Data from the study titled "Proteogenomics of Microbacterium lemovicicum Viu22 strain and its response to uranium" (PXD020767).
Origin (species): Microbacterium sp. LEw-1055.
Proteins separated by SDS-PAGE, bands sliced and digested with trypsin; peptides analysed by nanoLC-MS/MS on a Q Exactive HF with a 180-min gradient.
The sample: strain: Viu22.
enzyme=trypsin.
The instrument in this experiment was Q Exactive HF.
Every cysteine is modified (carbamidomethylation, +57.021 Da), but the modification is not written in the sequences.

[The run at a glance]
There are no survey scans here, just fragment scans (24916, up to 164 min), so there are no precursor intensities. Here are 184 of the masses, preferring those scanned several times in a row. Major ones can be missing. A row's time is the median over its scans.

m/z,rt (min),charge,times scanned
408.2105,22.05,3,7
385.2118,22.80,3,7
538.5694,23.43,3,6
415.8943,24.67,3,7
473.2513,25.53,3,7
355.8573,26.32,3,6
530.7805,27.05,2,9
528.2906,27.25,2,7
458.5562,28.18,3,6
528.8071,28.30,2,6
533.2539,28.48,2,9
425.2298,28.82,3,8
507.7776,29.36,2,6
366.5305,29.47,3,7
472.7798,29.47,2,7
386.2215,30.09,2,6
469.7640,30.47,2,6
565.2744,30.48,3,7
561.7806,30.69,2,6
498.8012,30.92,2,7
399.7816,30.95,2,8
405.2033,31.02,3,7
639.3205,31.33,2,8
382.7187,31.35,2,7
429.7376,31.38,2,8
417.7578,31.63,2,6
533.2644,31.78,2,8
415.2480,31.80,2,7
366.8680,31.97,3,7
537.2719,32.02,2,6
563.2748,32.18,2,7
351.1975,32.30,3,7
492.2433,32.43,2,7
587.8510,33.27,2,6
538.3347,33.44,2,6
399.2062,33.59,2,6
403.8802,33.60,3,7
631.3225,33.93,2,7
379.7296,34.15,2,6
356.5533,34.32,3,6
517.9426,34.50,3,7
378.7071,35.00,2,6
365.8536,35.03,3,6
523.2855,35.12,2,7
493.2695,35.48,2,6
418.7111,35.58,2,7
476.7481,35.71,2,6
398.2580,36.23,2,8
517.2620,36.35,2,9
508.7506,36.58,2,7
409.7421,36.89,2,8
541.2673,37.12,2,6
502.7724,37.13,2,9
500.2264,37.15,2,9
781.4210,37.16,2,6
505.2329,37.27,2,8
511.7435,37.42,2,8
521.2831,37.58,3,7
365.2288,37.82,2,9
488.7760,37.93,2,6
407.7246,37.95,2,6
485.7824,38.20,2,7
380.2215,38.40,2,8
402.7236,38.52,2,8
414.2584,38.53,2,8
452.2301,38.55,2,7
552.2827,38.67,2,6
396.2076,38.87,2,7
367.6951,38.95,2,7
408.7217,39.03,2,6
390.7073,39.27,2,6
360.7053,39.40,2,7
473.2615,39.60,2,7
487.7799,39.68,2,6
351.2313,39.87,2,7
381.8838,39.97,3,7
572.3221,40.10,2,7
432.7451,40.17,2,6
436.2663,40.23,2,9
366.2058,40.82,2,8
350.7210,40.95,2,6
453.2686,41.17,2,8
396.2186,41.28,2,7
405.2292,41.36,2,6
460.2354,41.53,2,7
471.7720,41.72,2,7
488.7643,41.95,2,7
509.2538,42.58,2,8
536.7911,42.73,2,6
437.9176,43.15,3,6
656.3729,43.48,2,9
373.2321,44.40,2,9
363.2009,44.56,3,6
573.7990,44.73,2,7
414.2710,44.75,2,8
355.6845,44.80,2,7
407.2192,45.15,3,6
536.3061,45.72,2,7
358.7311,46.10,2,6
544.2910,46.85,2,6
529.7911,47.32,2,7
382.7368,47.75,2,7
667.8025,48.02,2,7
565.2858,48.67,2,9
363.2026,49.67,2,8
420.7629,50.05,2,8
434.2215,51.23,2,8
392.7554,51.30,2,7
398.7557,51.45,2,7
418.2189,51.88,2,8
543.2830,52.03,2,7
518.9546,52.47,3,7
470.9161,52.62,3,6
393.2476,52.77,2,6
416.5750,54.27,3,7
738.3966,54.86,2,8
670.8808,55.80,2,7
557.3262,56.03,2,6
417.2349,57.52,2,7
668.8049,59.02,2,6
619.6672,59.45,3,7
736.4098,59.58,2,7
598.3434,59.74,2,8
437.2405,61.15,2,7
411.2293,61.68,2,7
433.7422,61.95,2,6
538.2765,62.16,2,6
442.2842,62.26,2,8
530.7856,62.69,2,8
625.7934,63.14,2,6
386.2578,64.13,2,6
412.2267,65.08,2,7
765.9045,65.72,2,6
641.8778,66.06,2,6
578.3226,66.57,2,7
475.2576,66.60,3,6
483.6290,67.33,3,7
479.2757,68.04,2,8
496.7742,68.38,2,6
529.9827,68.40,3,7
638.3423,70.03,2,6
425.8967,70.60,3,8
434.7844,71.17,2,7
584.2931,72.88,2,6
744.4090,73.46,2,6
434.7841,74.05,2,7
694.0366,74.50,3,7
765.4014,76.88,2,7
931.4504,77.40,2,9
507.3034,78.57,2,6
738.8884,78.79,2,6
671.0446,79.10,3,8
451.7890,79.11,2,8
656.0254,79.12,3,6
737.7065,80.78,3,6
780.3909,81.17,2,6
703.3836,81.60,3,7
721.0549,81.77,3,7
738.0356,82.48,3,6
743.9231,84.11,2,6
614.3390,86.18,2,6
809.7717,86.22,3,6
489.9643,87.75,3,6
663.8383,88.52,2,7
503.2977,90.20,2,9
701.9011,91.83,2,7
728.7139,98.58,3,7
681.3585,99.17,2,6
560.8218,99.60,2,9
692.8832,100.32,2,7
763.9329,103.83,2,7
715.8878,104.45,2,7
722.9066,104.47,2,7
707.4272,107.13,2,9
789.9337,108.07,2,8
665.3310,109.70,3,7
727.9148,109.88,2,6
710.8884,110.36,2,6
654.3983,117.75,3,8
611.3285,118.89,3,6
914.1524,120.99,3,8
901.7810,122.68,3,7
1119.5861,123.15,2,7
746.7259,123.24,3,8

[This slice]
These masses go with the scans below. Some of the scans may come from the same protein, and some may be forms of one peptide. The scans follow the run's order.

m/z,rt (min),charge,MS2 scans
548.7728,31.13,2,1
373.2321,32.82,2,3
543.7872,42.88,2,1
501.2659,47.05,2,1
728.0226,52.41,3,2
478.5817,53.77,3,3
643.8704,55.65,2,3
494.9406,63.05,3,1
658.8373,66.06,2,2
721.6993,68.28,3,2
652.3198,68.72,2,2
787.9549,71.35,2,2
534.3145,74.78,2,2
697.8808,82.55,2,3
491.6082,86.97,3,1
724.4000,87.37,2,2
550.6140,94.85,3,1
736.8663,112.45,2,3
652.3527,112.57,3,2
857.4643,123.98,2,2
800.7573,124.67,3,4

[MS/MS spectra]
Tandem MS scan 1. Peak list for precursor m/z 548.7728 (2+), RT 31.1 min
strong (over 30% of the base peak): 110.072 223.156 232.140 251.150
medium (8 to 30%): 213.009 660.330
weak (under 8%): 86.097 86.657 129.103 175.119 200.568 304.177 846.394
Peak annotations: 175.119 y1 +R, 232.140 y2 +G, 660.330 y6, 846.394 y8 +AD, 251.150 b2 +HL, 304.177 b3-H2O, 223.156 a2, 86.097 immonium L/I, 110.072 immonium H
Peptide matches:
- HLADLEADGR, 90%

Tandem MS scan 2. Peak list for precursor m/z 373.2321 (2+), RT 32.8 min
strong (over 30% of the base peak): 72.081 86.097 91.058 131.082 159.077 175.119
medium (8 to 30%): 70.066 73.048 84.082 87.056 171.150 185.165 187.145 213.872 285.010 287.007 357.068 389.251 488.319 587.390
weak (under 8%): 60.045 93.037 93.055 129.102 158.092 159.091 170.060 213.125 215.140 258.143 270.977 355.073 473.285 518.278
Peak annotations: 175.119 y1 +R, 389.251 y3 +TI, 488.319 y4 +V, 587.390 y5 +V, 159.077 b2 +SA, 258.143 b3 +V, 158.092 y1-NH3, 60.045 a1, 131.082 a2, 187.145 int. TI-CO, 215.140 int. TI, 72.081 immonium V, 86.097 immonium L/I
Peptide matches:
- SAVVTIR, 95%

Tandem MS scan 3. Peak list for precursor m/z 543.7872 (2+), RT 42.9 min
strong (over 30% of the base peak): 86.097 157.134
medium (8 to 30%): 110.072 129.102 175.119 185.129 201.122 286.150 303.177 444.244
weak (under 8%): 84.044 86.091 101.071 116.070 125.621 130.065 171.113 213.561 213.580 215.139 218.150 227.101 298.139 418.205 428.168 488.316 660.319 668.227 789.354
Peak annotations: 218.150 y2 +AK, 444.244 y4 +PE, 660.319 y6 +TD, 789.354 y7 +E, 185.129 b2 +AL, 129.102 y1-H2O, 201.122 y2-NH3, 157.134 a2, 227.101 int. PE, 298.139 int. PEA, 84.044 immonium E-H2O, 86.097 immonium L/I
Peptide matches:
- ALIETDPEAK, 99%

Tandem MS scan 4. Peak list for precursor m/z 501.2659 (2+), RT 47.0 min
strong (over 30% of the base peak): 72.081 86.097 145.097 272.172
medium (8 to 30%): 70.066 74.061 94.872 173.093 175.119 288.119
Peak annotations: 175.119 y1 +R, 272.172 y2 +P, 173.093 b2 +TA, 288.119 b3 +D, 74.061 a1, 145.097 a2, 70.066 immonium P, 86.097 immonium L/I
Peptide matches:
- TADILTDPR, 99%

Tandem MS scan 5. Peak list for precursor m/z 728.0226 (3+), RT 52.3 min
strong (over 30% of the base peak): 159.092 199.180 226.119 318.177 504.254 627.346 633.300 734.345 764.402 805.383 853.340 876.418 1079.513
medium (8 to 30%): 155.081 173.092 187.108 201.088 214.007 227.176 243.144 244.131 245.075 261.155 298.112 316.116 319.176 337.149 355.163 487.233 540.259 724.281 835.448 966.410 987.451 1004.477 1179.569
Peak annotations: 261.155 y2 +NK, 318.177 y3 +G, 504.254 y4 +W, 633.300 y5 +E, 734.345 y6 +T, 805.383 y7 +A, 876.418 y8 +A, 1004.477 y9 +Q, 227.176 b2 +LL, 627.346 b5 +ERD, 764.402 b6 +H, 835.448 b7 +A, 1079.513 b9 +ED, 540.259 b9++, 243.144 y2-H2O, 244.131 y2-NH3, 487.233 y4-NH3, 987.451 y9-NH3, 199.180 a2, 155.081 int. AT-H2O, 173.092 int. AT, 201.088 int. AE, 245.075 int. ED, 316.116 int. AED, 159.092 immonium W
Peptide matches:
- LLERDHAEDVQAATEWGNK, 99%

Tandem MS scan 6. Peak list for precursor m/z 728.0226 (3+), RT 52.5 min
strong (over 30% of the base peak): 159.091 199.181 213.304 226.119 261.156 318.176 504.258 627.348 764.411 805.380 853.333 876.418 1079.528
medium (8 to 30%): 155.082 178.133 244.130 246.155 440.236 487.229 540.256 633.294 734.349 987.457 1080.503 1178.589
Same precursor as scan 5 and at about the same time. Shared peaks include scan 5's b9++, y2, y3, y4, y5, y6, y7 and y8.
Peak annotations: 261.156 y2 +NK, 318.176 y3 +G, 504.258 y4 +W, 633.294 y5 +E, 734.349 y6 +T, 805.380 y7 +A, 876.418 y8 +A, 627.348 b5, 764.411 b6 +H, 1079.528 b9 +AED, 540.256 b9++, 1178.589 b10 +V, 244.130 y2-NH3, 487.229 y4-NH3, 987.457 y9-NH3, 199.181 a2, 159.091 immonium W
Peptide matches:
- LLERDHAEDVQAATEWGNK, 99%

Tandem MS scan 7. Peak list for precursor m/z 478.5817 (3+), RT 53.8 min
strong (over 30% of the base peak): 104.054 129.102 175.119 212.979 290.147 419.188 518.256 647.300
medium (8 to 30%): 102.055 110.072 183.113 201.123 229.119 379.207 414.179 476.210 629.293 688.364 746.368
Peak annotations: 175.119 y1 +R, 290.147 y2 +D, 419.188 y3 +E, 518.256 y4 +V, 647.300 y5 +E, 746.368 y6 +V, 688.364 b6, 629.293 y5-H2O, 201.123 int. VE-CO, 229.119 int. VE, 102.055 immonium E, 104.054 immonium M
Peptide matches:
- MDKTIVVEVEDR, 99%

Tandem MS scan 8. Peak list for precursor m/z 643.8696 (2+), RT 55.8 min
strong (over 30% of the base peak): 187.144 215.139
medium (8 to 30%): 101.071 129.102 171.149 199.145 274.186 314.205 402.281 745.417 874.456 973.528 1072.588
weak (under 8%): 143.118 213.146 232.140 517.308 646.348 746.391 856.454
Peak annotations: 402.281 y3 +RVK, 517.308 y4 +D, 646.348 y5 +E, 745.417 y6 +V, 874.456 y7 +E, 973.528 y8 +V, 1072.588 y9 +V, 215.139 b2 +TI, 314.205 b3 +V, 129.102 y1-H2O, 856.454 y7-H2O, 187.144 a2, 171.149 int. VV-CO, 199.145 int. VV
Peptide matches:
- TIVVEVEDRVK, 99%

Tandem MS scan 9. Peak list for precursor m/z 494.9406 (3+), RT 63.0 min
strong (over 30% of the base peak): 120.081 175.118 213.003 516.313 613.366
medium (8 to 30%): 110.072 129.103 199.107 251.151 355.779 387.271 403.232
Peak annotations: 175.118 y1 +R, 387.271 y3 +LV, 516.313 y4 +E, 613.366 y5 +P, 251.151 b2 +LH, 110.072 immonium H, 120.081 immonium F
Peptide matches:
- LHGTFTVNPELVR, 90%

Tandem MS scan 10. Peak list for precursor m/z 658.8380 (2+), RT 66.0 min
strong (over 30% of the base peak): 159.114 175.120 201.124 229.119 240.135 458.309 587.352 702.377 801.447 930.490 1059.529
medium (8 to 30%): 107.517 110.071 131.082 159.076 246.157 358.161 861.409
Peak annotations: 175.120 y1 +R, 246.157 y2 +A, 458.309 y4 +VI, 587.352 y5 +E, 702.377 y6 +D, 801.447 y7 +V, 930.490 y8 +E, 1059.529 y9 +E, 159.076 b2 +AS, 240.135 b3-H2O, 131.082 a2, 201.124 int. VE-CO, 229.119 int. VE, 358.161 int. VEE
Peptide matches:
- ASVEEVDEVIAR, 99%

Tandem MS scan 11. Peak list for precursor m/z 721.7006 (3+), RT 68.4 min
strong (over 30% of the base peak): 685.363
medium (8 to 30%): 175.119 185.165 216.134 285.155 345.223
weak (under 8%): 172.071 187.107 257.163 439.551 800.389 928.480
Peak annotations: 175.119 y1 +R, 345.223 y3 +AV, 685.363 y7, 800.389 y8 +D, 928.480 y9 +K, 216.134 b2 +SK, 257.163 y2-NH3, 172.071 int. GN, 285.155 int. GNL
Peptide matches:
- SKGNLVEFAASMKDPGADAVR, 90%

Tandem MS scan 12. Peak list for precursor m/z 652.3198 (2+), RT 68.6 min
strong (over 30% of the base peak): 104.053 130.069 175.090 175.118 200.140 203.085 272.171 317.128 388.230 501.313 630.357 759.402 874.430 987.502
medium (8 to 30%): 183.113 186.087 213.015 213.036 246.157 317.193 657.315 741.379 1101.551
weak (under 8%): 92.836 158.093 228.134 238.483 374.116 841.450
Peak annotations: 175.118 y1 +R, 246.157 y2 +A, 317.193 y3 +A, 388.230 y4 +A, 501.313 y5 +L, 630.357 y6 +E, 759.402 y7 +E, 874.430 y8 +D, 987.502 y9 +L, 1101.551 y10 +N, 203.085 b2 +MA, 317.128 b3 +N, 158.093 y1-NH3, 741.379 y7-H2O, 175.090 a2, 186.087 int. AN, 200.140 int. NL-CO, 228.134 int. NL, 374.116 int. DEE, 104.053 immonium M
Peptide matches:
- MANLDEELAAAR, 99%

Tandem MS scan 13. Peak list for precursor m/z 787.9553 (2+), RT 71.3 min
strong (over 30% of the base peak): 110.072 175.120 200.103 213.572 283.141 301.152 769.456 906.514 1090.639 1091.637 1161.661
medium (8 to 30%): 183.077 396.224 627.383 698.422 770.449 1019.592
Peak annotations: 175.120 y1 +R, 627.383 y5, 698.422 y6 +A, 769.456 y7 +A, 906.514 y8 +H, 1019.592 y9 +L, 1090.639 y10 +A, 1161.661 y11 +A, 200.103 b2 +AQ, 301.152 b3 +T, 183.077 b2-NH3, 283.141 b3-H2O, 396.224 b4-H2O, 110.072 immonium H, 1091.637 y10 isotope
Peptide matches:
- AQTLAALHAAPEILR, 99%

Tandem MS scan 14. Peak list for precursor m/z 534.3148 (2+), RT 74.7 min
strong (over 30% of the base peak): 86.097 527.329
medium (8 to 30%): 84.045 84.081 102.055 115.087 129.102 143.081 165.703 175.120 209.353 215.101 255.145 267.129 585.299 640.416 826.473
Peak annotations: 175.120 y1 +R, 527.329 y5, 640.416 y6 +L, 826.473 y8 +DA, 143.081 b2 +AA, 255.145 y2-NH3, 115.087 a2, 215.101 int. VD, 86.097 immonium L/I
Peptide matches:
- AAVDALAALPR, 99%

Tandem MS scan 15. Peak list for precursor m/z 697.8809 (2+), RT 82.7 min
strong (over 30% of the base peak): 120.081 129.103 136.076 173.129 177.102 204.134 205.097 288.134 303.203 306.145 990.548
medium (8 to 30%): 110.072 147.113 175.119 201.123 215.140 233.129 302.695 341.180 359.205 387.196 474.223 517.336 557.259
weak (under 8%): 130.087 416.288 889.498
Peak annotations: 147.113 y1 +K, 204.134 y2 +G, 303.203 y3 +V, 416.288 y4 +I, 517.336 y5 +T, 889.498 y9, 990.548 y10 +T, 205.097 b2 +GF, 306.145 b3 +T, 129.103 y1-H2O, 130.087 y1-NH3, 288.134 b3-H2O, 177.102 a2, 173.129 int. TV-CO, 201.123 int. TV, 215.140 int. IT, 120.081 immonium F
Peptide matches:
- GFTVTDSGITIVGK, 99%

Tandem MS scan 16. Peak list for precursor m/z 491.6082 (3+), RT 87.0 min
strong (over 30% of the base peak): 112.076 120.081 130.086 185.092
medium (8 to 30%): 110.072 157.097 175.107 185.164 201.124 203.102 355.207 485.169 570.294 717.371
Peak annotations: 355.207 y3 +HAK, 570.294 y5 +SQ, 717.371 y6 +F, 203.102 b2 +TT, 130.086 y1-NH3, 201.124 y2-NH3, 185.092 b2-H2O, 175.107 a2, 110.072 immonium H, 120.081 immonium F
Peptide matches:
- TTVILDIFSQHAK, 90%

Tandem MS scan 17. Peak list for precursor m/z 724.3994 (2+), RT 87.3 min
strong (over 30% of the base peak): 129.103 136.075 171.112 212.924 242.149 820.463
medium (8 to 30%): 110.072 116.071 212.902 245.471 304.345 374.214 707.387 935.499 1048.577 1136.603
Peak annotations: 374.214 y4, 707.387 y7 +AYV, 820.463 y8 +L, 935.499 y9 +D, 1048.577 y10 +L, 171.112 b2 +IG, 242.149 b3 +A, 136.075 immonium Y
Peptide matches:
- IGAASLDLAYVAAGR, 99%

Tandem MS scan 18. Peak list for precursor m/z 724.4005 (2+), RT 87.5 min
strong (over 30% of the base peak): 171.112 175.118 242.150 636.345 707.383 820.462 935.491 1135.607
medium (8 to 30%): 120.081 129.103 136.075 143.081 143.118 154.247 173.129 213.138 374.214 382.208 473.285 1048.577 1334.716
Same precursor as scan 17 and at about the same time. Recurring here: scan 17's b2, b3, y4, y7, y8, y9 and y10.
Peak annotations: 175.118 y1 +R, 374.214 y4 +AAG, 473.285 y5 +V, 636.345 y6 +Y, 707.383 y7 +A, 820.462 y8 +L, 935.491 y9 +D, 1048.577 y10 +L, 1135.607 y11 +S, 171.112 b2 +IG, 242.150 b3 +A, 382.208 b5-H2O, 143.118 a2, 143.081 int. AA, 136.075 immonium Y
Peptide matches:
- IGAASLDLAYVAAGR, 99%

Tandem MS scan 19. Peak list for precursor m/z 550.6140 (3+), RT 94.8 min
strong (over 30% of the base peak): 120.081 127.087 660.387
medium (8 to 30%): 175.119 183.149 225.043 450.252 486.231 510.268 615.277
Peak annotations: 175.119 y1 +R, 450.252 y3 +QF, 660.387 y5 +PL, 486.231 b4, 615.277 b5 +E, 120.081 b2-NH3++
Peptide matches:
- RVDDEFLDPLQFR, 90%

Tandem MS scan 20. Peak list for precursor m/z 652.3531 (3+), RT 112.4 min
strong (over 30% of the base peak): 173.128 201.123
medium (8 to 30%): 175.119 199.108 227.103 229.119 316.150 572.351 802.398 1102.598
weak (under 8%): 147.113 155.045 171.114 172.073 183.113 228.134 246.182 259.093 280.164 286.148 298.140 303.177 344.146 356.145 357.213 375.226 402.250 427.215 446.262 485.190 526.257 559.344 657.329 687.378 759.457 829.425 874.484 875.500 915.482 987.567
Peak annotations: 175.119 y1 +R, 402.250 y3 +AR, 987.567 y8, 829.425 y14++, 201.123 b2 +TV, 427.215 b4 +PE, 183.113 b2-H2O, 280.164 b3-H2O, 173.128 a2, 171.114 int. VA, 199.108 int. PE-CO, 227.103 int. PE, 259.093 int. EE, 356.145 int. PEE
Peptide matches:
- TVPEEEIVATLIEEARR, 90%
Probably co-isolated: SLDLDSIIAEVK/2 at m/z 651.86, with 147.113 y1, 246.182 y2, 316.150 b3, 446.262 y4, 559.344 y5, 759.457 y7, 874.484 y8, 1102.598 y10

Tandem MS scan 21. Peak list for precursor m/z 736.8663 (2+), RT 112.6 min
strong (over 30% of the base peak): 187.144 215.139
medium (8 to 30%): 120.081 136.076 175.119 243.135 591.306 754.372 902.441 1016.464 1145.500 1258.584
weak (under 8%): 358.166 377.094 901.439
Peak annotations: 175.119 y1 +R, 591.306 y5, 754.372 y6 +Y, 901.439 y7 +F, 1016.464 y8 +D, 1145.500 y9 +E, 1258.584 y10 +L, 215.139 b2 +TL, 187.144 a2, 243.135 int. LE, 120.081 immonium F, 136.076 immonium Y, 902.441 y7 isotope
Peptide matches:
- TLLEDFYSSIER, 99%

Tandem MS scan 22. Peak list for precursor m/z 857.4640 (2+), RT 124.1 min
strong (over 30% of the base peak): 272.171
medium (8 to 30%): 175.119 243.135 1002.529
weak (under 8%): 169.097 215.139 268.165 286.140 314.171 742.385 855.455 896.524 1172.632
Peak annotations: 175.119 y1 +R, 272.171 y2 +P, 742.385 y7, 855.455 y8 +I, 1002.529 y9 +F, 1172.632 y11 +GL, 243.135 b2 +EL, 314.171 b3 +A, 215.139 a2, 286.140 int. LDG
Peptide matches:
- ELALDGLFIAIGNDPR, 99%

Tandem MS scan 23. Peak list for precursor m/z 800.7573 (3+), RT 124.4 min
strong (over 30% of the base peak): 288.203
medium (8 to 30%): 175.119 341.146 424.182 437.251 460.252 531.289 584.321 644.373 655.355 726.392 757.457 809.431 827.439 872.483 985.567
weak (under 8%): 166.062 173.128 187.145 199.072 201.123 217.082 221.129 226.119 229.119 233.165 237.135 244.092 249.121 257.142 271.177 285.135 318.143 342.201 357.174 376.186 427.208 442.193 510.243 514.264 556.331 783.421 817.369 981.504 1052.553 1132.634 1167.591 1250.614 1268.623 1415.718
Peak annotations: 175.119 y1 +R, 288.203 y2 +I, 460.252 y4 +GD, 531.289 y5 +A, 644.373 y6 +I, 757.457 y7 +L, 872.483 y8 +D, 985.567 y9 +I, 1132.634 y10 +F, 201.123 b2 +TV, 437.251 b4 +VH, 584.321 b5 +F, 655.355 b6 +A, 726.392 b7 +A, 827.439 b8 +T, 981.504 b10 +PG, 1052.553 b11 +A, 1167.591 b12 +D, 1268.623 b13 +T, 271.177 y2-NH3, 514.264 y5-NH3, 257.142 y5-H2O++, 809.431 b8-H2O, 1250.614 b13-H2O, 173.128 a2, 199.072 int. DT-H2O, 217.082 int. DT, 221.129 int. TF-CO, 226.119 int. PGA, 229.119 int. ID, 237.135 int. VH, 244.092 int. GAD, 249.121 int. TF, 285.135 int. HF, 341.146 int. PGAD, 342.201 int. IDL, 357.174 int. IAGD, 376.186 int. FID, 427.208 int. HFAA, 442.193 int. PGADT
Peptide matches:
- TVVHFAATPGADTFIDLIAGDIR, 99%

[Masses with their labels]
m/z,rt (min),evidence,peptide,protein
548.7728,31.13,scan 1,HLADLEADGR,-
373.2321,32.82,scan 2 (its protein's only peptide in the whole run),SAVVTIR,prfB (rests on one peptide)
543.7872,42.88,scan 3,ALIETDPEAK,-
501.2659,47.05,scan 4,TADILTDPR,-
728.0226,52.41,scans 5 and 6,LLERDHAEDVQAATEWGNK,-
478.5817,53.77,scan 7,MDKTIVVEVEDR,rpsQ
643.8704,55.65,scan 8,TIVVEVEDRVK,rpsQ
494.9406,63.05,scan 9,LHGTFTVNPELVR,-
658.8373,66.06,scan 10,ASVEEVDEVIAR,-
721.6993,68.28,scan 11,SKGNLVEFAASMKDPGADAVR,-
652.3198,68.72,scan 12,MANLDEELAAAR,-
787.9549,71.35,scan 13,AQTLAALHAAPEILR,-
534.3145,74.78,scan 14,AAVDALAALPR,-
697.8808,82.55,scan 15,GFTVTDSGITIVGK,-
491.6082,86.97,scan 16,TTVILDIFSQHAK,hflX
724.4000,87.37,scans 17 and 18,IGAASLDLAYVAAGR,-
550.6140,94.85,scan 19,RVDDEFLDPLQFR,-
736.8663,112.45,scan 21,TLLEDFYSSIER,-
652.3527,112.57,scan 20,TVPEEEIVATLIEEARR,-
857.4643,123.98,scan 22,ELALDGLFIAIGNDPR,-
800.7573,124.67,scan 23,TVVHFAATPGADTFIDLIAGDIR,-

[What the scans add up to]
- Scans 7 and 8: 2 peptides of Small ribosomal subunit protein uS17 (rpsQ, A0A147EWD8, Microbacterium testaceum). These scans cover residues 44-57 of its 110 residues.